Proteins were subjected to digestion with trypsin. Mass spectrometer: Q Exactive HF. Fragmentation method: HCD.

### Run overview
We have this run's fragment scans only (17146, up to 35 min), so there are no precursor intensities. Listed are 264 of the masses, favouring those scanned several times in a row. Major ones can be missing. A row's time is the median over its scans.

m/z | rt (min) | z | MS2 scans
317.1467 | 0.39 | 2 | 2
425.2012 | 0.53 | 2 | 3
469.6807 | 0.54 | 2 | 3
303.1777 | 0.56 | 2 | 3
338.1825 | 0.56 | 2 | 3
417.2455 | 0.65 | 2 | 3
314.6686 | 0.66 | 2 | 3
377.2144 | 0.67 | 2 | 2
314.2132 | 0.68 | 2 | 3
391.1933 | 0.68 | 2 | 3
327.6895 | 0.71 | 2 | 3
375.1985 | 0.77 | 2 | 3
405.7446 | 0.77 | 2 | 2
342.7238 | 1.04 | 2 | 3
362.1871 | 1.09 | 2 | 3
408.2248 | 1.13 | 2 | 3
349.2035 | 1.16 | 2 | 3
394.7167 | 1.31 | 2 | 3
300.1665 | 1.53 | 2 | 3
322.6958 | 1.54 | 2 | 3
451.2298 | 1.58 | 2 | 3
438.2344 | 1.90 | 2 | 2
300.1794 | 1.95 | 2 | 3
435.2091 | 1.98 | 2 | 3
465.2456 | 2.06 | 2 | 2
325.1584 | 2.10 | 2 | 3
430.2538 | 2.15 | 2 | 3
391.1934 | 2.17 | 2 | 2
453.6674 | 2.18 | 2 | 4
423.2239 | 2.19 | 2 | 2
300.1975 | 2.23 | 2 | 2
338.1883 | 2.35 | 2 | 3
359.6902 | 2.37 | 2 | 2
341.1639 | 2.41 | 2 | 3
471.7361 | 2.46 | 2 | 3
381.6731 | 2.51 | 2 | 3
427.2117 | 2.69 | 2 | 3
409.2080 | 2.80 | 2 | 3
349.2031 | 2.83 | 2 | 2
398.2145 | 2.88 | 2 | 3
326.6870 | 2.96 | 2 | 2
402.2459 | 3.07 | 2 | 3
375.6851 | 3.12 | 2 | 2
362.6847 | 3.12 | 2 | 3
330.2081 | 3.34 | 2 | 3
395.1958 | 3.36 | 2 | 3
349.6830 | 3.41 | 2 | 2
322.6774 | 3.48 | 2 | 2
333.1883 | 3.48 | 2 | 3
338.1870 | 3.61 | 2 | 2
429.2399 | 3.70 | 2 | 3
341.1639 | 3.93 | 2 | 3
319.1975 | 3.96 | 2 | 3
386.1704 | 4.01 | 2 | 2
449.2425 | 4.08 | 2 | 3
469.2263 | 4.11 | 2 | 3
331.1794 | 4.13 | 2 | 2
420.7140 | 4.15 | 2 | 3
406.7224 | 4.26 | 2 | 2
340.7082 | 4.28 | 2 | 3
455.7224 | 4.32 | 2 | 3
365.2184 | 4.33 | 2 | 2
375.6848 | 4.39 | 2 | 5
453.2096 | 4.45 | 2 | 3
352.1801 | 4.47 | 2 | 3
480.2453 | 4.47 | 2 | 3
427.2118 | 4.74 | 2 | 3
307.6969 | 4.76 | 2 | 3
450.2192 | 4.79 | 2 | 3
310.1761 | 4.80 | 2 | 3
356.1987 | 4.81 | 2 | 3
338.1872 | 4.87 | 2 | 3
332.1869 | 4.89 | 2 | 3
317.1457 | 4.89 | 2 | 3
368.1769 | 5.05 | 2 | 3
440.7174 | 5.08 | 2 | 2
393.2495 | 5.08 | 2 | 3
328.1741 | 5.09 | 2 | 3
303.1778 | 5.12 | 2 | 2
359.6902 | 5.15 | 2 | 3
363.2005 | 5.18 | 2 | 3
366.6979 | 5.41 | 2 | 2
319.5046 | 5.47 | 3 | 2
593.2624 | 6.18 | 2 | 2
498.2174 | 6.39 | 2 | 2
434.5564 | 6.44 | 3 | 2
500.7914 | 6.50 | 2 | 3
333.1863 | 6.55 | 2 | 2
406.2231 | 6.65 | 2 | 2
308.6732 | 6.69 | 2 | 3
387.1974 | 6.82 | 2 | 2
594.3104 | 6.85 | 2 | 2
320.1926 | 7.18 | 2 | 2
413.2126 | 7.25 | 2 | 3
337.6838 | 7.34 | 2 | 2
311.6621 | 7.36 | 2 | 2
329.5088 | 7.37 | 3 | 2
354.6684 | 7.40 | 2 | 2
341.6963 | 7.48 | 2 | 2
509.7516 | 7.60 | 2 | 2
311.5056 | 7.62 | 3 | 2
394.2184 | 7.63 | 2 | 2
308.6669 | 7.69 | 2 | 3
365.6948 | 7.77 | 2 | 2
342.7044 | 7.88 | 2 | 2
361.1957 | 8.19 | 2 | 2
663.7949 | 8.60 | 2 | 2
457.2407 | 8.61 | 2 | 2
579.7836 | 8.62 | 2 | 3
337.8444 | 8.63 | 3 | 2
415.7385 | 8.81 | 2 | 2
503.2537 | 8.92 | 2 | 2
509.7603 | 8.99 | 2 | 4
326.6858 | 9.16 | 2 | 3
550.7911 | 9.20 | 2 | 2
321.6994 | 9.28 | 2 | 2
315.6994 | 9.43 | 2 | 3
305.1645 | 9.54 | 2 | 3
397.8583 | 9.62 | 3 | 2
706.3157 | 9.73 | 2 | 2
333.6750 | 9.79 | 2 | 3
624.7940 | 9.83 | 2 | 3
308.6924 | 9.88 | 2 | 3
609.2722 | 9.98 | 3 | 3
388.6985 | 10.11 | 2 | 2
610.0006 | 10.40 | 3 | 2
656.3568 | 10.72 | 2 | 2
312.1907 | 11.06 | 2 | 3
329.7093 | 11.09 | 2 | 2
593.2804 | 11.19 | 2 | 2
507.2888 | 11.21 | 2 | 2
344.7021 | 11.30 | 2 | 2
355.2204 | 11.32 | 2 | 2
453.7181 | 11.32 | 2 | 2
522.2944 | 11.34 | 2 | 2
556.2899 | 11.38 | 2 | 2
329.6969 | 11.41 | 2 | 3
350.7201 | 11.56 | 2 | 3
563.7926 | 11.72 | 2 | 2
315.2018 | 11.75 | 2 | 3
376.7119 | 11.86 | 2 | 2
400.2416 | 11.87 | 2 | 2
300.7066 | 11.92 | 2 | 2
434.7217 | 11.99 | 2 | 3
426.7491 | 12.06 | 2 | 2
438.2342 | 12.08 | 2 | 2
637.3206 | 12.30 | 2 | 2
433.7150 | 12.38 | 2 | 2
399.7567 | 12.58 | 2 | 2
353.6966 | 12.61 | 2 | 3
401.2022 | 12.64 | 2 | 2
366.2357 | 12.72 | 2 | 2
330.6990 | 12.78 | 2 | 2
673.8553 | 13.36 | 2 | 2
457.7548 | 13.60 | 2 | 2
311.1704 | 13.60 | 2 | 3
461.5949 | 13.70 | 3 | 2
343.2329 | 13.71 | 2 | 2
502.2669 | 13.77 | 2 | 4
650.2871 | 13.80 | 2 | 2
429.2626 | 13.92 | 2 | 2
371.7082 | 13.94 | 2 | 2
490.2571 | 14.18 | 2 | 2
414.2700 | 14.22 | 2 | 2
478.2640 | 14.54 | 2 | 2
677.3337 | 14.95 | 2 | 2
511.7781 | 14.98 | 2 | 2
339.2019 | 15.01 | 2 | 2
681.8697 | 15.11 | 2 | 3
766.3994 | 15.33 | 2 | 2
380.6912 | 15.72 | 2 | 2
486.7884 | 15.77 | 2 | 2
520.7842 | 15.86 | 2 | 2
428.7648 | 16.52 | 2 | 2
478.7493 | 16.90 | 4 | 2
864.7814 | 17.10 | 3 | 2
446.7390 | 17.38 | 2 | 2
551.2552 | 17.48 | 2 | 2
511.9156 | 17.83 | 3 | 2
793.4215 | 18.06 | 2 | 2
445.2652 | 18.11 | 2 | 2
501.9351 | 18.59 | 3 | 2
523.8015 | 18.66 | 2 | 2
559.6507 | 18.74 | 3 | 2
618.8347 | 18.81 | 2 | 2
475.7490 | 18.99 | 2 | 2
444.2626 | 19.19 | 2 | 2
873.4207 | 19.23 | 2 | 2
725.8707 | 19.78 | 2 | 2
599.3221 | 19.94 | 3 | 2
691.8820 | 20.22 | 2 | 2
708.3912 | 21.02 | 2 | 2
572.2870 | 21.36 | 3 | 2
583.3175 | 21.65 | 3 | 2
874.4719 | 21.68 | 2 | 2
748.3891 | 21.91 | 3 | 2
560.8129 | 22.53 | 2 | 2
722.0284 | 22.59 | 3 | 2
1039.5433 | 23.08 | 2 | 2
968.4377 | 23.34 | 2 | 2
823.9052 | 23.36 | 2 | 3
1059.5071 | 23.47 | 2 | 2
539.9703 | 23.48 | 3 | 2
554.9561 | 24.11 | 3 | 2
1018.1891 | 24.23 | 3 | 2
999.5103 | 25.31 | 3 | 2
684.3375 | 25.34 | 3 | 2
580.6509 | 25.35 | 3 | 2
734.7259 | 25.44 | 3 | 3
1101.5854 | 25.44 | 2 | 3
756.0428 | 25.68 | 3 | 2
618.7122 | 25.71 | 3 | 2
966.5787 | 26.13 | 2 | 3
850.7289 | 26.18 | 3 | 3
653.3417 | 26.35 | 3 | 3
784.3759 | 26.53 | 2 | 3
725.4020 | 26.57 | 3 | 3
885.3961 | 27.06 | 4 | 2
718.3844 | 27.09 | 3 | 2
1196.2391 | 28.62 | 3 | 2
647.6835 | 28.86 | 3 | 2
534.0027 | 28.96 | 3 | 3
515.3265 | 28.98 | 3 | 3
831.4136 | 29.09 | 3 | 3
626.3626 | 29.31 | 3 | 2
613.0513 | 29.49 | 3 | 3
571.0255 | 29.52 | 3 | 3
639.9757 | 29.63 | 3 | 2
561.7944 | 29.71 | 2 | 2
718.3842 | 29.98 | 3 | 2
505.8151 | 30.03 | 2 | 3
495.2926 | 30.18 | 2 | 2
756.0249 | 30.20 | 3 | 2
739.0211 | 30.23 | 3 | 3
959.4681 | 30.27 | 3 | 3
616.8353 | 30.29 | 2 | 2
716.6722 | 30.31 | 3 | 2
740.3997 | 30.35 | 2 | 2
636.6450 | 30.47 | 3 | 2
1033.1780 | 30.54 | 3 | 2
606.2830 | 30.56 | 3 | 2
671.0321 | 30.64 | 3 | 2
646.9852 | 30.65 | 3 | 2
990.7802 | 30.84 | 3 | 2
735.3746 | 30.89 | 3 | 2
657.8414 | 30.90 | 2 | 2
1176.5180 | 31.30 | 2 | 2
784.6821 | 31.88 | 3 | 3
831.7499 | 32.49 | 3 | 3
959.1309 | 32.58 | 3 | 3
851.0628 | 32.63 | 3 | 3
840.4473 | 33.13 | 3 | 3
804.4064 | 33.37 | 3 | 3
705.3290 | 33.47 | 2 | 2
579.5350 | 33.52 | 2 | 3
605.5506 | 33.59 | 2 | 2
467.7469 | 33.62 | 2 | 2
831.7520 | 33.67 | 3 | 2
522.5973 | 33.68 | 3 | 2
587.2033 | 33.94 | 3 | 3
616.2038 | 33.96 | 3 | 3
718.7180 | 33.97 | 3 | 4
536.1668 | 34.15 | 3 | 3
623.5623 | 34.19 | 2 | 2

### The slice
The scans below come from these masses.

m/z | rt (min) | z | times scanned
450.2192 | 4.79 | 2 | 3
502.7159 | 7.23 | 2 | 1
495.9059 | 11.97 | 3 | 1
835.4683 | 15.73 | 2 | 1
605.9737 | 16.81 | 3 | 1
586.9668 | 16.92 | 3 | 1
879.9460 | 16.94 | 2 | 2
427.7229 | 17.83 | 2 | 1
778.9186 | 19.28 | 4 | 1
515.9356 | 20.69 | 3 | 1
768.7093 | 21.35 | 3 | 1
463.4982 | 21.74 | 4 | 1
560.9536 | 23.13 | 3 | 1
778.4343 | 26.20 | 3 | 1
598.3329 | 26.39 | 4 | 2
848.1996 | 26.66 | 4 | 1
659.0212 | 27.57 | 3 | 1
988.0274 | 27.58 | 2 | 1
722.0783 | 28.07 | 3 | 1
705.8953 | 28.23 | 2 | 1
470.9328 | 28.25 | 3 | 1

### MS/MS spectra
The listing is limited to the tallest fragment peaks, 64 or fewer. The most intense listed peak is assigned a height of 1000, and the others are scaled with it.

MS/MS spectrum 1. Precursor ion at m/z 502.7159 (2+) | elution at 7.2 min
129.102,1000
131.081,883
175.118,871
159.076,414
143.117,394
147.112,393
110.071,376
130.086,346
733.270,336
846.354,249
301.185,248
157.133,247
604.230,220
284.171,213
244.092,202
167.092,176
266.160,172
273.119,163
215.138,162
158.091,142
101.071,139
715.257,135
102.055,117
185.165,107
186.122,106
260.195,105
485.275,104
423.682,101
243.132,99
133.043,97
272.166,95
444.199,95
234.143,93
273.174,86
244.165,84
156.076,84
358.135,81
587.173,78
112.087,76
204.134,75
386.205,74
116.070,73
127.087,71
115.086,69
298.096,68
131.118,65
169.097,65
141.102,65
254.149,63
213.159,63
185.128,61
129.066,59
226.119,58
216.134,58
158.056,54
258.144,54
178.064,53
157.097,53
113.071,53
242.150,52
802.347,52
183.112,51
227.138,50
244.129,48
ID: SALEC(cam)C(cam)HK - 99%
Ion assignments:
* 147.11 = y1
* 284.17 = y2
* 444.20 = y3
* 604.23 = y4
* 733.27 = y5
* 846.35 = y6
* 423.68 = y6++
* 159.08 = b2
* 129.10 = y1-H2O
* 130.09 = y1-NH3
* 266.16 = y2-H2O
* 715.26 = y5-H2O
* 358.14 = y5-H2O++
* 254.15 = b3-H2O
* 131.08 = a2
* 244.17 = a3
* 102.06 = imm(E)
* 110.07 = imm(H)
* 133.04 = imm(C(cam))

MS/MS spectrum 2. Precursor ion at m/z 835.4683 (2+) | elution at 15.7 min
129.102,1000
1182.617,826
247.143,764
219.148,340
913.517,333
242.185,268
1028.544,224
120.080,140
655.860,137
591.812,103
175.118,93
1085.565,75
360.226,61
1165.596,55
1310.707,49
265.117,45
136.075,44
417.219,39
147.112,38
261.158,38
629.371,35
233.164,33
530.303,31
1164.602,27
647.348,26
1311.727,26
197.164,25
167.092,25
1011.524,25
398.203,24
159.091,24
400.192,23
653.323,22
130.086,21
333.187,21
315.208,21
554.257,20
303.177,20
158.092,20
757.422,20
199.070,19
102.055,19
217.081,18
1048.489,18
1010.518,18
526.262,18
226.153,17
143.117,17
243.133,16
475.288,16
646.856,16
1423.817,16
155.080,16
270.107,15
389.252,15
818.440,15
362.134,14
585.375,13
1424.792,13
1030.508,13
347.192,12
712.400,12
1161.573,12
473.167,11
ID: VFIKPGN(deam)GNIVINQR - 99%
Ion assignments:
* 175.12 = y1
* 303.18 = y2
* 417.22 = y3
* 530.30 = y4
* 629.37 = y5
* 913.52 = y8
* 1028.54 = y9
* 1085.57 = y10
* 1182.62 = y11
* 591.81 = y11++
* 1310.71 = y12
* 655.86 = y12++
* 712.40 = y13++
* 247.14 = b2
* 360.23 = b3
* 585.38 = b5
* 757.42 = b7
* 158.09 = y1-NH3
* 400.19 = y3-NH3
* 1011.52 = y9-NH3
* 1165.60 = y11-NH3
* 647.35 = y12-NH3++
* 219.15 = a2
* 155.08 = internal-PG
* 226.15 = internal-KP
* 233.16 = internal-FI-CO
* 242.19 = internal-IK
* 261.16 = internal-FI
* 270.11 = internal-PGN(deam)
* 389.25 = internal-FIK
* 398.20 = internal-KPGN(deam)
* 554.26 = internal-PGN(deam)GNI
* 120.08 = imm(F)

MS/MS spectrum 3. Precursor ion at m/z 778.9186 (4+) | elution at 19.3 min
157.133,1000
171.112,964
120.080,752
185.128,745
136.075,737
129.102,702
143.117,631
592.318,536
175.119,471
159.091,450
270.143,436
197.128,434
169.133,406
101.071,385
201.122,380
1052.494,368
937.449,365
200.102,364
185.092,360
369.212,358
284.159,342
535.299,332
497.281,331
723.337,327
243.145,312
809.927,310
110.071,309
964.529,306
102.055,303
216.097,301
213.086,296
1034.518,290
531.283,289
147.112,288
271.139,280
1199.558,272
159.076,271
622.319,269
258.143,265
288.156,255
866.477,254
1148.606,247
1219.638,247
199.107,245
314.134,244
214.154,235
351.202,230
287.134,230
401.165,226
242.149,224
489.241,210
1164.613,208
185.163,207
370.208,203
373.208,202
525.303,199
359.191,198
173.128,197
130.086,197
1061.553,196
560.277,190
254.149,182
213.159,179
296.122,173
ID: AITTVAVEPTDSPVISQALAGEELKPGPH(cam)K - 35%; alternatively anything else - 65%
Ion assignments:
* 147.11 = y1
* 592.32 = y5
* 1148.61 = y10
* 1219.64 = y11
* 809.93 = y15++
* 866.48 = y16++
* 964.53 = y18++
* 1164.61 = y22++
* 185.13 = b2
* 129.10 = y1-H2O
* 130.09 = y1-NH3
* 369.21 = b4-H2O
* 157.13 = a2
* 242.15 = internal-LAG
* 284.16 = internal-SPV
* 287.13 = internal-SQA
* 296.12 = internal-PTD-H2O
* 314.13 = internal-PTD
* 373.21 = internal-TTVA
* 401.17 = internal-PTDS
* 525.30 = internal-PVISQ
* 101.07 = imm(Q)
* 102.06 = imm(E)
* 110.07 = imm(H)

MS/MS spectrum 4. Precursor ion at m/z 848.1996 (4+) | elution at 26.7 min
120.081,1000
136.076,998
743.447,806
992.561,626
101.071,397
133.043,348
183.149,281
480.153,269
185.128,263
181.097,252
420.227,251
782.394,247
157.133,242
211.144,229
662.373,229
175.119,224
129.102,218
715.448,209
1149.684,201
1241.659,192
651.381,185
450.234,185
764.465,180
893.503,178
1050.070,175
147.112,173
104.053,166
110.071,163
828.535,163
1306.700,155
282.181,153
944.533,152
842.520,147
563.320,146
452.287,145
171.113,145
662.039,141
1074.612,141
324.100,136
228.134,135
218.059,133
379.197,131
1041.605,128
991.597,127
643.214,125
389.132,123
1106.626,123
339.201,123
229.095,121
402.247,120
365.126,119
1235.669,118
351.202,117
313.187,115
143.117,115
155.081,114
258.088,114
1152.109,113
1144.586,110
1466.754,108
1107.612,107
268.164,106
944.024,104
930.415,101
ID: LAQGPIALYC(cam)GFDPTADSLHLGHLVPLLC(cam)LK - 99%
Ion assignments:
* 147.11 = y1
* 420.23 = y3
* 743.45 = y6
* 842.52 = y7
* 1149.68 = y10
* 893.50 = y16++
* 944.02 = y17++
* 992.56 = y18++
* 662.04 = y18+++
* 1050.07 = y19++
* 1152.11 = y21++
* 185.13 = b2
* 313.19 = b3
* 651.38 = b7
* 764.47 = b8
* 1144.59 = b11
* 129.10 = y1-H2O
* 450.23 = b5-NH3
* 563.32 = b6-NH3
* 157.13 = a2
* 143.12 = internal-LG-CO
* 155.08 = internal-GP
* 171.11 = internal-LG
* 183.15 = internal-PI-CO
* 211.14 = internal-PI
* 218.06 = internal-C(cam)G
* 268.16 = internal-GPI
* 282.18 = internal-PIA
* 324.10 = internal-YC(cam)
* 339.20 = internal-GPIA
* 365.13 = internal-C(cam)GF
* 480.15 = internal-C(cam)GFD
* 101.07 = imm(Q)
* 110.07 = imm(H)
* 120.08 = imm(F)
* 133.04 = imm(C(cam))
* 136.08 = imm(Y)
* 662.37 = y18+++ M+1
* 944.53 = y17++ M+1

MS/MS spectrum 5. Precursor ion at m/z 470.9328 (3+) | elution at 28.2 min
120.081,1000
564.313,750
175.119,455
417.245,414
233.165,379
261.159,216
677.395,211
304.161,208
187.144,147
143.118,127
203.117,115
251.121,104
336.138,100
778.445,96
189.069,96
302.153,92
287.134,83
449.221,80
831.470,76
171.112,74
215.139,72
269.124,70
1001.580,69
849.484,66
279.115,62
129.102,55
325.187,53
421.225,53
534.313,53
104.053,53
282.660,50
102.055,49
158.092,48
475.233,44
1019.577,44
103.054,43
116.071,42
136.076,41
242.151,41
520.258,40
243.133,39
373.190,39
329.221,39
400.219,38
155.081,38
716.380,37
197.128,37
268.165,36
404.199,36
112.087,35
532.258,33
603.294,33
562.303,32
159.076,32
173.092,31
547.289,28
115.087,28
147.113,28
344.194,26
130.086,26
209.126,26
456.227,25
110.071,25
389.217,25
ID: IFMGLATLFLER - 99%
Ion assignments:
* 175.12 = y1
* 304.16 = y2
* 417.25 = y3
* 209.13 = y3++
* 564.31 = y4
* 282.66 = y4++
* 677.40 = y5
* 778.45 = y6
* 849.48 = y7
* 261.16 = b2
* 449.22 = b4
* 562.30 = b5
* 158.09 = y1-NH3
* 287.13 = y2-NH3
* 400.22 = y3-NH3
* 547.29 = y4-NH3
* 831.47 = y7-H2O
* 1001.58 = y9-H2O
* 716.38 = b7-H2O
* 233.17 = a2
* 421.23 = a4
* 534.31 = a5
* 143.12 = internal-GL-CO
* 155.08 = internal-AT-H2O
* 171.11 = internal-GL
* 173.09 = internal-AT
* 187.14 = internal-TL-CO
* 189.07 = internal-MG
* 197.13 = internal-TL-H2O
* 215.14 = internal-TL
* 242.15 = internal-GLA
* 243.13 = internal-LE
* 251.12 = internal-FM-CO
* 279.12 = internal-FM
* 302.15 = internal-MGL
* 336.14 = internal-FMG
* 373.19 = internal-MGLA
* 102.06 = imm(E)
* 104.05 = imm(M)
* 112.09 = imm(R-NH3)
* 120.08 = imm(F)

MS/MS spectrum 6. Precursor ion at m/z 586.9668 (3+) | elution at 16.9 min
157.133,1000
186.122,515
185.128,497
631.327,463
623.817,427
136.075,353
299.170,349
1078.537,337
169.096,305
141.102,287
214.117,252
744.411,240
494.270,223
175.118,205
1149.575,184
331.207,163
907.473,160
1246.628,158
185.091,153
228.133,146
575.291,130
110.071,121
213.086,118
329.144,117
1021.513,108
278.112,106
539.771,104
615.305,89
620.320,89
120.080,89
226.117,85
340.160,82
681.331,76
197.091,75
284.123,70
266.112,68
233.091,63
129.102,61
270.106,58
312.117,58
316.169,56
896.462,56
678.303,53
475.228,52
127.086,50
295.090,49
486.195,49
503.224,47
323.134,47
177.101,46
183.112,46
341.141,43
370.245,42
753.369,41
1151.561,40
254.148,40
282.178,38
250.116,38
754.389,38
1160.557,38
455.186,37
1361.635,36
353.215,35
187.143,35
ID: ALNVDPAGNYIHYGVR - 99%
Ion assignments:
* 175.12 = y1
* 331.21 = y3
* 494.27 = y4
* 631.33 = y5
* 316.17 = y5++
* 744.41 = y6
* 907.47 = y7
* 1021.51 = y8
* 1078.54 = y9
* 539.77 = y9++
* 1149.58 = y10
* 575.29 = y10++
* 1246.63 = y11
* 623.82 = y11++
* 681.33 = y12++
* 185.13 = b2
* 299.17 = b3
* 615.31 = y11-NH3++
* 157.13 = a2
* 141.10 = internal-PA-CO
* 169.10 = internal-PA
* 185.09 = internal-DP-CO
* 186.12 = internal-NV-CO
* 213.09 = internal-DP
* 214.12 = internal-NV
* 226.12 = internal-PAG
* 228.13 = internal-LN
* 250.12 = internal-NY-CO
* 278.11 = internal-NY
* 284.12 = internal-DPA
* 329.14 = internal-NVD
* 340.16 = internal-PAGN
* 341.14 = internal-DPAG
* 503.22 = internal-PAGNY
* 110.07 = imm(H)
* 136.08 = imm(Y)

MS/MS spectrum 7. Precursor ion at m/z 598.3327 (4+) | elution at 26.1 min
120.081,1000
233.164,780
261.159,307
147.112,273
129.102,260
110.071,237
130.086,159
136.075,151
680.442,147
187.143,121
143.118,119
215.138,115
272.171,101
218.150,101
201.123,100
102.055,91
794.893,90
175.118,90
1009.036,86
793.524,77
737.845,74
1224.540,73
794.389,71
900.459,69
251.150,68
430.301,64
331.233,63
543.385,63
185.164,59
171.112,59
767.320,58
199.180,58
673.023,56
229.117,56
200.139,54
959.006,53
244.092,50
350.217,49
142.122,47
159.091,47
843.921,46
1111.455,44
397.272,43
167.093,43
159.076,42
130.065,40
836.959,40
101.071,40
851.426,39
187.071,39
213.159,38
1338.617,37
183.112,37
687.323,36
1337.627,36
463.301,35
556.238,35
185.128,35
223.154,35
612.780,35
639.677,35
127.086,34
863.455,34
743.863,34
ID: IFITGGEH(cam)DLTENIIHLVLAK - 55%; alternatively IFITGGEHDLTE(cam)NIIHLVLAK - 5%; alternatively anything else - 40%
The fragments leave the site open.
Ion assignments under the best match:
* 147.11 = y1
* 218.15 = y2
* 331.23 = y3
* 430.30 = y4
* 543.39 = y5
* 680.44 = y6
* 793.52 = y7
* 397.27 = y7++
* 1009.04 = y18++
* 673.02 = y18+++
* 261.16 = b2
* 129.10 = y1-H2O
* 130.09 = y1-NH3
* 200.14 = y2-H2O
* 201.12 = y2-NH3
* 233.16 = a2
* 159.08 = internal-TG
* 185.13 = internal-LA
* 185.16 = internal-LV-CO
* 187.07 = internal-GE
* 187.14 = internal-IT-CO
* 213.16 = internal-LV
* 215.14 = internal-IT
* 223.15 = internal-IH-CO
* 229.12 = internal-DL
* 244.09 = internal-EN
* 251.15 = internal-IH
* 350.22 = internal-HLV
* 463.30 = internal-IHLV
* 102.06 = imm(E)
* 110.07 = imm(H)
* 120.08 = imm(F)

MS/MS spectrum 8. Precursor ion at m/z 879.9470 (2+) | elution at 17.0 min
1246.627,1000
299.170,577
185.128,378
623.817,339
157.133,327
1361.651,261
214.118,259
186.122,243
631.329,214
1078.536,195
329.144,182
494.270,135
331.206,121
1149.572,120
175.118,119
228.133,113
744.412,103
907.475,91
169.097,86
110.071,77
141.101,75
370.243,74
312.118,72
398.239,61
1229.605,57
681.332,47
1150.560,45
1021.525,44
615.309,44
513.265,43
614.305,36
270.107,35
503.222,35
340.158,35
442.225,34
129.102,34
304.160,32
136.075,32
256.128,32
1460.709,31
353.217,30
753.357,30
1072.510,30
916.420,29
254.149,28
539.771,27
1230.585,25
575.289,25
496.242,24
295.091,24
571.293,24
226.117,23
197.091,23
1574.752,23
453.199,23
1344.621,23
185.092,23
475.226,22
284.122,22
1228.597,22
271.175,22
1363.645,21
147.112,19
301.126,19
The same neutral mass as scan 6, in a different charge state and at about the same time. Shared peaks include that scan's y8, y9, y9++, y10, y10++, y11, y11++ and y12++.
ID: ALNVDPAGNYIHYGVR - 99%
Ion assignments:
* 175.12 = y1
* 331.21 = y3
* 494.27 = y4
* 631.33 = y5
* 744.41 = y6
* 907.48 = y7
* 1021.53 = y8
* 1078.54 = y9
* 539.77 = y9++
* 1149.57 = y10
* 575.29 = y10++
* 1246.63 = y11
* 623.82 = y11++
* 1361.65 = y12
* 681.33 = y12++
* 1460.71 = y13
* 1574.75 = y14
* 185.13 = b2
* 299.17 = b3
* 398.24 = b4
* 513.27 = b5
* 614.31 = y5-NH3
* 1229.61 = y11-NH3
* 615.31 = y11-NH3++
* 1344.62 = y12-NH3
* 496.24 = b5-NH3
* 157.13 = a2
* 271.18 = a3
* 370.24 = a4
* 141.10 = internal-PA-CO
* 169.10 = internal-PA
* 186.12 = internal-NV-CO
* 214.12 = internal-NV
* 226.12 = internal-PAG
* 228.13 = internal-LN
* 284.12 = internal-DPA
* 301.13 = internal-HY
* 329.14 = internal-NVD
* 340.16 = internal-PAGN
* 442.23 = internal-LNVD
* 503.22 = internal-PAGNY
* 110.07 = imm(H)
* 136.08 = imm(Y)

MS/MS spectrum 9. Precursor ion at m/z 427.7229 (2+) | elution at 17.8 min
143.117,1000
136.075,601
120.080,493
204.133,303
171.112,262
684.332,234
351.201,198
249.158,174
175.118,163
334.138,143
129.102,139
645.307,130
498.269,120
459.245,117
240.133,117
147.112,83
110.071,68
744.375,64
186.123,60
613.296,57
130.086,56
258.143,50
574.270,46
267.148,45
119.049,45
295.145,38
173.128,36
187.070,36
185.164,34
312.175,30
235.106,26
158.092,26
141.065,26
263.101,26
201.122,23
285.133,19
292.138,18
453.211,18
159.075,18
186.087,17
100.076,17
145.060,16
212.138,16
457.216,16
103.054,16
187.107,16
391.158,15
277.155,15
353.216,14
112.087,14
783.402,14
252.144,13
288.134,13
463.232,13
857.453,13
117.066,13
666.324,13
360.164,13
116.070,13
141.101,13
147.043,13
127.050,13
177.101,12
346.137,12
ID: AVADFFGK - 99%
Ion assignments:
* 147.11 = y1
* 204.13 = y2
* 351.20 = y3
* 498.27 = y4
* 613.30 = y5
* 684.33 = y6
* 783.40 = y7
* 171.11 = b2
* 129.10 = y1-H2O
* 130.09 = y1-NH3
* 186.12 = y2-H2O
* 187.11 = y2-NH3
* 666.32 = y6-H2O
* 143.12 = a2
* 159.08 = internal-AD-CO
* 187.07 = internal-AD
* 235.11 = internal-DF-CO
* 263.10 = internal-DF
* 267.15 = internal-FF-CO
* 295.15 = internal-FF
* 334.14 = internal-ADF
* 120.08 = imm(F)

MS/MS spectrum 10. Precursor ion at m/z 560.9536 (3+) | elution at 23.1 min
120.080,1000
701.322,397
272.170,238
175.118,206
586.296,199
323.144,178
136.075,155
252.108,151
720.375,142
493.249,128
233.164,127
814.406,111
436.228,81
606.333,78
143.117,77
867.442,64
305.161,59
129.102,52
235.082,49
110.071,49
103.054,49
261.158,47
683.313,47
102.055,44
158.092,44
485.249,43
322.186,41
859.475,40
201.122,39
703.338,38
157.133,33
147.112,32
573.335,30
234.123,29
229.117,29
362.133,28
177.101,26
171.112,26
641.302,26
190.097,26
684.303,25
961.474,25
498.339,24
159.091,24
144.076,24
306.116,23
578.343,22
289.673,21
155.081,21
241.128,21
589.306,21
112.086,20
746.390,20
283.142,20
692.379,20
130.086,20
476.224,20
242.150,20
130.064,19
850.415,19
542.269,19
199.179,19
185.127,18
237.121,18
ID: NHAIGLNFIDTYFR - 99%
Ion assignments:
* 175.12 = y1
* 322.19 = y2
* 485.25 = y3
* 586.30 = y4
* 701.32 = y5
* 814.41 = y6
* 961.47 = y7
* 252.11 = b2
* 323.14 = b3
* 436.23 = b4
* 493.25 = b5
* 606.33 = b6
* 720.38 = b7
* 867.44 = b8
* 158.09 = y1-NH3
* 305.16 = y2-NH3
* 683.31 = y5-H2O
* 235.08 = b2-NH3
* 306.12 = b3-NH3
* 476.22 = b5-NH3
* 589.31 = b6-NH3
* 850.42 = b8-NH3
* 692.38 = a7
* 143.12 = internal-IG-CO
* 157.13 = internal-AI-CO
* 171.11 = internal-IG
* 185.13 = internal-AI
* 201.12 = internal-ID-CO
* 229.12 = internal-ID
* 233.16 = internal-FI-CO
* 242.15 = internal-AIG
* 261.16 = internal-FI
* 110.07 = imm(H)
* 112.09 = imm(R-NH3)
* 120.08 = imm(F)
* 136.08 = imm(Y)

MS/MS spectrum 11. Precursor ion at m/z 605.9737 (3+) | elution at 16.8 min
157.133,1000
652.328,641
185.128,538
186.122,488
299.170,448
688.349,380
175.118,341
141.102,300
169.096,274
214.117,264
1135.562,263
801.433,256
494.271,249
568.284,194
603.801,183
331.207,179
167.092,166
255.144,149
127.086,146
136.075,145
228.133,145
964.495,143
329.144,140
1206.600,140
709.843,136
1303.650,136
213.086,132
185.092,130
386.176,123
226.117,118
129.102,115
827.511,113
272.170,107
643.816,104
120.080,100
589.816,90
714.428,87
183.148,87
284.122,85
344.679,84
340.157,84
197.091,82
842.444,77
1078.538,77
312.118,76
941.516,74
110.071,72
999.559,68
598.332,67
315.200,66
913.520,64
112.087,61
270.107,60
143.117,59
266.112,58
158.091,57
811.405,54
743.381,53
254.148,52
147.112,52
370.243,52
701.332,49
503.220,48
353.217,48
Against scan 8, this peptide measures about 57.02 Da heavier. Recurring here: scan 8's b2, b3, y1, y3 and y4. Shifted by that mass: that scan's y5 to 688.35, y6 to 801.43, y7 to 964.50, y8 to 1078.54, y9 to 1135.56.
ID: ALNVDPAGNYIH(cam)YGVR - 90%
Ion assignments:
* 175.12 = y1
* 331.21 = y3
* 494.27 = y4
* 688.35 = y5
* 344.68 = y5++
* 801.43 = y6
* 964.50 = y7
* 1078.54 = y8
* 1135.56 = y9
* 568.28 = y9++
* 1206.60 = y10
* 603.80 = y10++
* 1303.65 = y11
* 652.33 = y11++
* 709.84 = y12++
* 185.13 = b2
* 299.17 = b3
* 158.09 = y1-NH3
* 643.82 = y11-NH3++
* 701.33 = y12-NH3++
* 157.13 = a2
* 141.10 = internal-PA-CO
* 169.10 = internal-PA
* 185.09 = internal-DP-CO
* 186.12 = internal-NV-CO
* 213.09 = internal-DP
* 214.12 = internal-NV
* 226.12 = internal-PAG
* 228.13 = internal-LN
* 284.12 = internal-DPA
* 329.14 = internal-NVD
* 340.16 = internal-PAGN
* 503.22 = internal-PAGNY
* 110.07 = imm(H)
* 112.09 = imm(R-NH3)
* 136.08 = imm(Y)

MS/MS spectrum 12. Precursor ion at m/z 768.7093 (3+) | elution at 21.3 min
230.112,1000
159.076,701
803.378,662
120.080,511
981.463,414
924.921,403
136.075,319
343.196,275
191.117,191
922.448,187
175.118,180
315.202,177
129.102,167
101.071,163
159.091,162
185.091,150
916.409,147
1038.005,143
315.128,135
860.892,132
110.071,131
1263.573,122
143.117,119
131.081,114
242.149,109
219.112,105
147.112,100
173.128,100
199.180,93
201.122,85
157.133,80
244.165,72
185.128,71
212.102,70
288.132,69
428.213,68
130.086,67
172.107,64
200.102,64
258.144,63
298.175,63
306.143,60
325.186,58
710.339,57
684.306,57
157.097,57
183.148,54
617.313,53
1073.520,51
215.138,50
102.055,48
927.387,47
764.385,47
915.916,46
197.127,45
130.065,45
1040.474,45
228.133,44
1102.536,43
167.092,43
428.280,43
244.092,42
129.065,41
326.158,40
ID: TGALIQDWRPEDSAFWQQR - 99%
Ion assignments:
* 175.12 = y1
* 617.31 = y4
* 764.39 = y5
* 922.45 = y7
* 1263.57 = y10
* 710.34 = y11++
* 803.38 = y12++
* 860.89 = y13++
* 924.92 = y14++
* 981.46 = y15++
* 1038.01 = y16++
* 1073.52 = y17++
* 159.08 = b2
* 230.11 = b3
* 343.20 = b4
* 915.92 = y14-H2O++
* 916.41 = y14-NH3++
* 212.10 = b3-H2O
* 325.19 = b4-H2O
* 131.08 = a2
* 315.20 = a4
* 129.07 = internal-GA
* 157.13 = internal-AL-CO
* 185.13 = internal-AL
* 191.12 = internal-AF-CO
* 219.11 = internal-AF
* 242.15 = internal-IQ
* 244.09 = internal-QD
* 288.13 = internal-SAF-H2O
* 306.14 = internal-SAF
* 101.07 = imm(Q)
* 102.06 = imm(E)
* 120.08 = imm(F)
* 159.09 = imm(W)

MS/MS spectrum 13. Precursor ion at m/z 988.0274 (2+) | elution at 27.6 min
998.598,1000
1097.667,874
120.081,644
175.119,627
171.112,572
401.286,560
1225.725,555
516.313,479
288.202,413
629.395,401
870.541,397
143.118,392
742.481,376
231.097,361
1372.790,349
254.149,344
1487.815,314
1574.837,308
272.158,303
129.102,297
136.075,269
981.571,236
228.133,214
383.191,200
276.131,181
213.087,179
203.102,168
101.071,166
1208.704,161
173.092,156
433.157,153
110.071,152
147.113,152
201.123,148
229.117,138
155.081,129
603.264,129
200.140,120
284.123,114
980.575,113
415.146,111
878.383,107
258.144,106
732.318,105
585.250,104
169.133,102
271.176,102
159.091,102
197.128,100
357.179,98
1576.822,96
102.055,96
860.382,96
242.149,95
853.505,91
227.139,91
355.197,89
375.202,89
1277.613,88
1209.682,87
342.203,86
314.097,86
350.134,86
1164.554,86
ID: VATESDFQVQQLLDILR - 99%
Ion assignments:
* 175.12 = y1
* 288.20 = y2
* 401.29 = y3
* 516.31 = y4
* 629.40 = y5
* 742.48 = y6
* 870.54 = y7
* 998.60 = y8
* 1097.67 = y9
* 1225.73 = y10
* 1372.79 = y11
* 1487.82 = y12
* 1574.84 = y13
* 171.11 = b2
* 272.16 = b3
* 603.26 = b6
* 878.38 = b8
* 271.18 = y2-NH3
* 853.51 = y7-NH3
* 981.57 = y8-NH3
* 1208.70 = y10-NH3
* 254.15 = b3-H2O
* 383.19 = b4-H2O
* 585.25 = b6-H2O
* 732.32 = b7-H2O
* 860.38 = b8-H2O
* 143.12 = a2
* 155.08 = internal-AT-H2O
* 173.09 = internal-AT
* 200.14 = internal-QV-CO
* 201.12 = internal-LD-CO
* 203.10 = internal-TE-CO
* 213.09 = internal-TE-H2O
* 228.13 = internal-QV
* 229.12 = internal-LD
* 231.10 = internal-TE
* 242.15 = internal-QL
* 342.20 = internal-LLD
* 350.13 = internal-SDF
* 375.20 = internal-FQV
* 433.16 = internal-TESD
* 101.07 = imm(Q)
* 102.06 = imm(E)
* 120.08 = imm(F)

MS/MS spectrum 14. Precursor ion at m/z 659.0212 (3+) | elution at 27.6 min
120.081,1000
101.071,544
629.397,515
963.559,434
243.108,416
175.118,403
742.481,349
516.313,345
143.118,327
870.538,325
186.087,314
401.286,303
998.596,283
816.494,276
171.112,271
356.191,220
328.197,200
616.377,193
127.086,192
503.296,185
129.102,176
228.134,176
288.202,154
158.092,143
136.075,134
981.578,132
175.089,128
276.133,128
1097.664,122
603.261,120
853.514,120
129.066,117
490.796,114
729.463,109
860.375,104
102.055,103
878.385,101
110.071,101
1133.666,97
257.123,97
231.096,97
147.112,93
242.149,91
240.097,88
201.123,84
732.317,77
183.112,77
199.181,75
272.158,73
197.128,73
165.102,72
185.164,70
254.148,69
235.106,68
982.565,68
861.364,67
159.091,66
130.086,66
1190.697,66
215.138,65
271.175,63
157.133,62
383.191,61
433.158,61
The same neutral mass as scan 13, in a different charge state and at about the same time. Shared peaks include scan 13's y2, y3, y4, y5, y6, y7, y8 and y9.
ID: VATESDFQVQQLLDILR - 99%
Ion assignments:
* 175.12 = y1
* 288.20 = y2
* 401.29 = y3
* 516.31 = y4
* 629.40 = y5
* 742.48 = y6
* 870.54 = y7
* 998.60 = y8
* 1097.66 = y9
* 171.11 = b2
* 272.16 = b3
* 603.26 = b6
* 878.39 = b8
* 158.09 = y1-NH3
* 271.18 = y2-NH3
* 853.51 = y7-NH3
* 981.58 = y8-NH3
* 490.80 = y8-H2O++
* 254.15 = b3-H2O
* 383.19 = b4-H2O
* 732.32 = b7-H2O
* 860.38 = b8-H2O
* 861.36 = b8-NH3
* 143.12 = a2
* 228.13 = internal-QV
* 231.10 = internal-TE
* 242.15 = internal-QL
* 257.12 = internal-QQ
* 276.13 = internal-FQ
* 356.19 = internal-QVQ
* 433.16 = internal-TESD
* 101.07 = imm(Q)
* 102.06 = imm(E)
* 120.08 = imm(F)

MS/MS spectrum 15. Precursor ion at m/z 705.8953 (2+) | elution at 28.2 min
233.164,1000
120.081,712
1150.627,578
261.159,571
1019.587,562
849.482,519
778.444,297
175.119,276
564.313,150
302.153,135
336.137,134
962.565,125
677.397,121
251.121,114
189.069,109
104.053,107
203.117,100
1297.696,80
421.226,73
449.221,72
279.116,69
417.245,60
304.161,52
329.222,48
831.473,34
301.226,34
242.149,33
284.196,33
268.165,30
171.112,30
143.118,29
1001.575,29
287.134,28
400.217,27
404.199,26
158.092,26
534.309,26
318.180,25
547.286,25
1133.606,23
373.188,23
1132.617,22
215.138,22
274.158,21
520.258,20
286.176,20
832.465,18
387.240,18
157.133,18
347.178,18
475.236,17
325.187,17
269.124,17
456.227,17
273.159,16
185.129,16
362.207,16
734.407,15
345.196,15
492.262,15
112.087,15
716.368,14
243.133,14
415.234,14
The same neutral mass as scan 5, at another charge and at about the same time. Shared peaks include that scan's b4, y1, y2, y3, y4, y5, y6 and y7.
ID: IFMGLATLFLER - 99%
Ion assignments:
* 175.12 = y1
* 304.16 = y2
* 417.25 = y3
* 564.31 = y4
* 677.40 = y5
* 778.44 = y6
* 849.48 = y7
* 962.57 = y8
* 1019.59 = y9
* 1150.63 = y10
* 1297.70 = y11
* 261.16 = b2
* 449.22 = b4
* 158.09 = y1-NH3
* 287.13 = y2-NH3
* 400.22 = y3-NH3
* 547.29 = y4-NH3
* 831.47 = y7-H2O
* 1001.58 = y9-H2O
* 1132.62 = y10-H2O
* 1133.61 = y10-NH3
* 233.16 = a2
* 421.23 = a4
* 143.12 = internal-GL-CO
* 157.13 = internal-LA-CO
* 171.11 = internal-GL
* 185.13 = internal-LA
* 189.07 = internal-MG
* 215.14 = internal-TL
* 242.15 = internal-GLA
* 243.13 = internal-LE
* 251.12 = internal-FM-CO
* 268.17 = internal-LAT-H2O
* 279.12 = internal-FM
* 286.18 = internal-LAT
* 302.15 = internal-MGL
* 336.14 = internal-FMG
* 362.21 = internal-TLF
* 373.19 = internal-MGLA
* 104.05 = imm(M)
* 112.09 = imm(R-NH3)
* 120.08 = imm(F)

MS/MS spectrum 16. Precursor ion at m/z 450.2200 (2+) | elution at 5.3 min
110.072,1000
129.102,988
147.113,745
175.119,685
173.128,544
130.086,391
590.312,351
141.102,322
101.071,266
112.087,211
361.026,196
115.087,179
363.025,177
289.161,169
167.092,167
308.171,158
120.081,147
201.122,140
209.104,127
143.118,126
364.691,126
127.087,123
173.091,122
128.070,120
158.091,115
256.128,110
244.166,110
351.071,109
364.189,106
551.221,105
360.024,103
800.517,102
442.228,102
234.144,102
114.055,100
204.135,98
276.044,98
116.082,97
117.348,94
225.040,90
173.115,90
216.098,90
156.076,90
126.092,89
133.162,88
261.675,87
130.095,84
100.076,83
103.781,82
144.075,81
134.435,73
ID: unassigned

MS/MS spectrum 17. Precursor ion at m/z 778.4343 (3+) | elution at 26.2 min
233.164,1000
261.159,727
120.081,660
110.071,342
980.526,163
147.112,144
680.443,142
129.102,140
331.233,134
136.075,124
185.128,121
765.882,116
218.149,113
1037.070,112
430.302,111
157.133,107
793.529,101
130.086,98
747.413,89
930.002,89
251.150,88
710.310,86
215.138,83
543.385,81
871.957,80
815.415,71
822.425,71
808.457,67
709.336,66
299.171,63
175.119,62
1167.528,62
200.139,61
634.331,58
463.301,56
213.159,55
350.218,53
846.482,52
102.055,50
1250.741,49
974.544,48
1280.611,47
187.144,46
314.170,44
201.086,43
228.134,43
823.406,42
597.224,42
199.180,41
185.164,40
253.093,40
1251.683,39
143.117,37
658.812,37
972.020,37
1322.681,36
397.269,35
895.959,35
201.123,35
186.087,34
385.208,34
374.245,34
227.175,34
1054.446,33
ID: IFITGGEHDLTENIIHLVLAK - 99%
Ion assignments:
* 147.11 = y1
* 218.15 = y2
* 331.23 = y3
* 430.30 = y4
* 543.39 = y5
* 680.44 = y6
* 793.53 = y7
* 397.27 = y7++
* 1250.74 = y11
* 808.46 = y14++
* 930.00 = y17++
* 980.53 = y18++
* 1037.07 = y19++
* 261.16 = b2
* 374.25 = b3
* 895.96 = b16++
* 129.10 = y1-H2O
* 130.09 = y1-NH3
* 200.14 = y2-H2O
* 201.12 = y2-NH3
* 972.02 = y18-NH3++
* 233.16 = a2
* 157.13 = internal-LA-CO
* 185.13 = internal-LA
* 185.16 = internal-LV-CO
* 187.14 = internal-IT-CO
* 199.18 = internal-II-CO
* 213.16 = internal-LV
* 215.14 = internal-IT
* 227.18 = internal-II
* 228.13 = internal-NI
* 251.15 = internal-IH
* 253.09 = internal-HD
* 350.22 = internal-HLV
* 463.30 = internal-IHLV
* 102.06 = imm(E)
* 110.07 = imm(H)
* 120.08 = imm(F)

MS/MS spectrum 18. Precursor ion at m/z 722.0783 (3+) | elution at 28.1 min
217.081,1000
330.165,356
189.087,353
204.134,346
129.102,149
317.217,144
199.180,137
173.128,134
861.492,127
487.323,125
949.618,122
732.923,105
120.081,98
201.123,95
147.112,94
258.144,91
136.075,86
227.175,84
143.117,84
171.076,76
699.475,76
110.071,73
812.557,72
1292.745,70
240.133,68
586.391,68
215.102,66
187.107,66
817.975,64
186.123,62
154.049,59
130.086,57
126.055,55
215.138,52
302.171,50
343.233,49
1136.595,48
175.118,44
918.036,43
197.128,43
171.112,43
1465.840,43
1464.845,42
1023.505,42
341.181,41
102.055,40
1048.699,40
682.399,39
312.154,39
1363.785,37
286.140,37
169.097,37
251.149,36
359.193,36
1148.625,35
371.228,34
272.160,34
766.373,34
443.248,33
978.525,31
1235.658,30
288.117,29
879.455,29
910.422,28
ID: SEILSGITADEVHLLVGLIGK - 99%
Ion assignments:
* 147.11 = y1
* 204.13 = y2
* 317.22 = y3
* 487.32 = y5
* 586.39 = y6
* 699.48 = y7
* 812.56 = y8
* 949.62 = y9
* 1292.75 = y12
* 1363.79 = y13
* 682.40 = y13++
* 1464.85 = y14
* 732.92 = y14++
* 817.98 = y16++
* 861.49 = y17++
* 918.04 = y18++
* 217.08 = b2
* 330.17 = b3
* 443.25 = b4
* 129.10 = y1-H2O
* 130.09 = y1-NH3
* 186.12 = y2-H2O
* 187.11 = y2-NH3
* 312.15 = b3-H2O
* 189.09 = a2
* 302.17 = a3
* 143.12 = internal-GI-CO
* 171.11 = internal-GI
* 173.13 = internal-LS-CO
* 197.13 = internal-IT-H2O
* 199.18 = internal-IL-CO
* 201.12 = internal-LS
* 215.14 = internal-IT
* 227.18 = internal-IL
* 240.13 = internal-LSG-H2O
* 251.15 = internal-HL
* 258.14 = internal-LSG
* 272.16 = internal-GIT
* 288.12 = internal-TAD
* 359.19 = internal-SGIT
* 371.23 = internal-ILSG
* 102.06 = imm(E)
* 110.07 = imm(H)
* 1465.84 = y14 M+1

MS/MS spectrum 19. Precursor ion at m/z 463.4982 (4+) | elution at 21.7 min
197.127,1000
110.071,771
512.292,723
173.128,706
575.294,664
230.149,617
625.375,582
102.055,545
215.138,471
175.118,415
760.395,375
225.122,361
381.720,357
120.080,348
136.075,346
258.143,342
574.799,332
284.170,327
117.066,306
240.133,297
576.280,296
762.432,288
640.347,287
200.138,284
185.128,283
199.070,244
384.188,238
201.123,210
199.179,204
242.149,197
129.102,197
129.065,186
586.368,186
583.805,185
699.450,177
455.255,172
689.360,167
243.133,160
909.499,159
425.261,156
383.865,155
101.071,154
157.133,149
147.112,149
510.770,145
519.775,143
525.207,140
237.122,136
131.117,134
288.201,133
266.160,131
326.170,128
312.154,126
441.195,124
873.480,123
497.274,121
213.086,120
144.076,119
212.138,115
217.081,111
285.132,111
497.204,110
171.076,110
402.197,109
ID: ELESLLQEFHISHIR - 99%
Ion assignments:
* 175.12 = y1
* 288.20 = y2
* 425.26 = y3
* 512.29 = y4
* 625.38 = y5
* 762.43 = y6
* 381.72 = y6++
* 909.50 = y7
* 455.26 = y7++
* 519.78 = y8++
* 583.81 = y9++
* 640.35 = y10++
* 243.13 = b2
* 510.77 = y8-H2O++
* 574.80 = y9-H2O++
* 575.29 = y9-NH3++
* 225.12 = b2-H2O
* 441.20 = b4-H2O
* 102.06 = a1
* 215.14 = a2
* 173.13 = internal-SL-CO
* 199.07 = internal-ES-H2O
* 201.12 = internal-SL
* 217.08 = internal-ES
* 242.15 = internal-LQ
* 285.13 = internal-FH
* 101.07 = imm(Q)
* 110.07 = imm(H)
* 120.08 = imm(F)

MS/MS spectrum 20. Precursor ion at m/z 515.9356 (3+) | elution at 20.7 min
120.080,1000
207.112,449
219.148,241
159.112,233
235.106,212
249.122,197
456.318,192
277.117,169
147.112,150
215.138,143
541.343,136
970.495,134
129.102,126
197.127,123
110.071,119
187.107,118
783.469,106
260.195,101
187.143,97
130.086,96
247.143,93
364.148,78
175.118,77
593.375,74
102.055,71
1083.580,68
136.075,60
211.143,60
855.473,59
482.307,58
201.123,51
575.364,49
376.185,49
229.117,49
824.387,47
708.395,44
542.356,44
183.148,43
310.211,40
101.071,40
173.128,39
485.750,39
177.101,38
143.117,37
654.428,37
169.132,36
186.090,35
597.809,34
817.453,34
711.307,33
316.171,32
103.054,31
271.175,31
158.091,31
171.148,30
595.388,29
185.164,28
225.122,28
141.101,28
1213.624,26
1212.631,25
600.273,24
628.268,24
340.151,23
ID: VSFEIDFDHPVLK - 99%
Ion assignments:
* 147.11 = y1
* 260.20 = y2
* 456.32 = y4
* 593.38 = y5
* 708.40 = y6
* 855.47 = y7
* 970.50 = y8
* 485.75 = y8++
* 1083.58 = y9
* 1212.63 = y10
* 187.11 = b2
* 129.10 = y1-H2O
* 130.09 = y1-NH3
* 597.81 = y10-H2O++
* 159.11 = a2
* 169.13 = internal-PV-CO
* 197.13 = internal-PV
* 201.12 = internal-ID-CO
* 207.11 = internal-SF-CO
* 229.12 = internal-ID
* 235.11 = internal-SF
* 249.12 = internal-FE-CO
* 277.12 = internal-FE
* 310.21 = internal-PVL
* 364.15 = internal-SFE
* 376.19 = internal-IDF
* 102.06 = imm(E)
* 110.07 = imm(H)
* 120.08 = imm(F)
* 1213.62 = y10 M+1

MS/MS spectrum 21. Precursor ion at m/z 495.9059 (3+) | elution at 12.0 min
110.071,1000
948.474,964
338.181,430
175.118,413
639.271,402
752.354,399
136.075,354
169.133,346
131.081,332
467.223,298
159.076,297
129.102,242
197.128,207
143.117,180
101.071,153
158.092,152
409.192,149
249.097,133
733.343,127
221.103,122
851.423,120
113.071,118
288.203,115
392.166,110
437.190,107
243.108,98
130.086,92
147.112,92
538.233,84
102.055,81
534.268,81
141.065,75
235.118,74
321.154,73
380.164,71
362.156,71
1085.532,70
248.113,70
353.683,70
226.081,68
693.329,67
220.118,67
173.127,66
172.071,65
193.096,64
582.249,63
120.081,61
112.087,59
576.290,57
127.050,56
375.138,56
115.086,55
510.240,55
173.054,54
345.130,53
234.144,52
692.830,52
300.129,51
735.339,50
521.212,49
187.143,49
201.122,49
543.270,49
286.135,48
ID: TGNQHPVLGDEYR - 99%
Ion assignments:
* 175.12 = y1
* 338.18 = y2
* 467.22 = y3
* 582.25 = y4
* 639.27 = y5
* 752.35 = y6
* 851.42 = y7
* 948.47 = y8
* 1085.53 = y9
* 543.27 = y9++
* 692.83 = y12++
* 159.08 = b2
* 538.23 = b5
* 158.09 = y1-NH3
* 321.15 = y2-NH3
* 534.27 = y9-H2O++
* 141.07 = b2-H2O
* 521.21 = b5-NH3
* 131.08 = a2
* 510.24 = a5
* 169.13 = internal-PV-CO
* 172.07 = internal-GN
* 173.05 = internal-GD
* 197.13 = internal-PV
* 235.12 = internal-HP
* 243.11 = internal-NQ
* 300.13 = internal-GNQ
* 380.16 = internal-NQH
* 437.19 = internal-GNQH
* 101.07 = imm(Q)
* 102.06 = imm(E)
* 110.07 = imm(H)
* 112.09 = imm(R-NH3)
* 136.08 = imm(Y)
* 693.33 = y12++ M+1

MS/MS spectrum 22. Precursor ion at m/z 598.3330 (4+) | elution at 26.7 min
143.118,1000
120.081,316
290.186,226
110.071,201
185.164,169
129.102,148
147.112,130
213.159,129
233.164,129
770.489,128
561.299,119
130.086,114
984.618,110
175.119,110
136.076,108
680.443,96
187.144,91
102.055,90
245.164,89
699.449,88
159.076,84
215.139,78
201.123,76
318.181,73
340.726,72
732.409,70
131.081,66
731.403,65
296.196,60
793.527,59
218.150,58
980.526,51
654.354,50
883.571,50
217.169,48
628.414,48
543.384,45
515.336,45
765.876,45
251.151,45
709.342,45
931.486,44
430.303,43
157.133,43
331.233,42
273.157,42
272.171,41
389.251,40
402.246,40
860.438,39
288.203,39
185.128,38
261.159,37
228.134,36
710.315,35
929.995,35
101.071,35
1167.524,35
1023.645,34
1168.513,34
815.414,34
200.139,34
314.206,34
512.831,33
Against scan 17, this peptide measures about 57.02 Da heavier. The peaks in common include that scan's y2, y3, y4, y5, y6, y7, y17++ and y18++. Shifted by that mass: that scan's b2 to 318.18.
ID: (cam)-IFITGGEHDLTENIIHLVLAK - 70%; alternatively anything else - 30%
Ion assignments:
* 147.11 = y1
* 218.15 = y2
* 331.23 = y3
* 430.30 = y4
* 543.38 = y5
* 680.44 = y6
* 340.73 = y6++
* 793.53 = y7
* 930.00 = y17++
* 980.53 = y18++
* 318.18 = b2
* 129.10 = y1-H2O
* 130.09 = y1-NH3
* 200.14 = y2-H2O
* 201.12 = y2-NH3
* 314.21 = y3-NH3
* 143.12 = a1
* 290.19 = a2
* 131.08 = internal-TG-CO
* 157.13 = internal-LA-CO
* 159.08 = internal-TG
* 185.13 = internal-LA
* 185.16 = internal-LV-CO
* 187.14 = internal-IT-CO
* 213.16 = internal-LV
* 215.14 = internal-IT
* 228.13 = internal-NI
* 233.16 = internal-FI-CO
* 251.15 = internal-IH
* 261.16 = internal-FI
* 102.06 = imm(E)
* 110.07 = imm(H)
* 120.08 = imm(F)

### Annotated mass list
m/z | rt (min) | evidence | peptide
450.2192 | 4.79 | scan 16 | no label
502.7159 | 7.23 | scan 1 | SALEC(cam)C(cam)HK
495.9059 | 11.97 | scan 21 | TGNQHPVLGDEYR
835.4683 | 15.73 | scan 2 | VFIKPGN(deam)GNIVINQR
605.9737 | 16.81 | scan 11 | ALNVDPAGNYIH(cam)YGVR
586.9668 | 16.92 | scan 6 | ALNVDPAGNYIHYGVR
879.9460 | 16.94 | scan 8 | ALNVDPAGNYIHYGVR
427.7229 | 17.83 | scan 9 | AVADFFGK
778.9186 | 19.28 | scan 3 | AITTVAVEPTDSPVISQALAGEELKPGPH(cam)K (only a guess)
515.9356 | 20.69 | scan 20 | VSFEIDFDHPVLK
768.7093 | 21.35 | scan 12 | TGALIQDWRPEDSAFWQQR
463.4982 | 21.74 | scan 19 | ELESLLQEFHISHIR
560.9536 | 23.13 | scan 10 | NHAIGLNFIDTYFR
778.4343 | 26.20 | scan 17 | IFITGGEHDLTENIIHLVLAK
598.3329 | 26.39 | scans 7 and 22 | (cam)-IFITGGEHDLTENIIHLVLAK (uncertain)
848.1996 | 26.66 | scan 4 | LAQGPIALYC(cam)GFDPTADSLHLGHLVPLLC(cam)LK
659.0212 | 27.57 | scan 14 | VATESDFQVQQLLDILR
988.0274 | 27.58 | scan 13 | VATESDFQVQQLLDILR
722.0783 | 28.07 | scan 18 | SEILSGITADEVHLLVGLIGK
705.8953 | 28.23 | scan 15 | IFMGLATLFLER
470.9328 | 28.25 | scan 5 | IFMGLATLFLER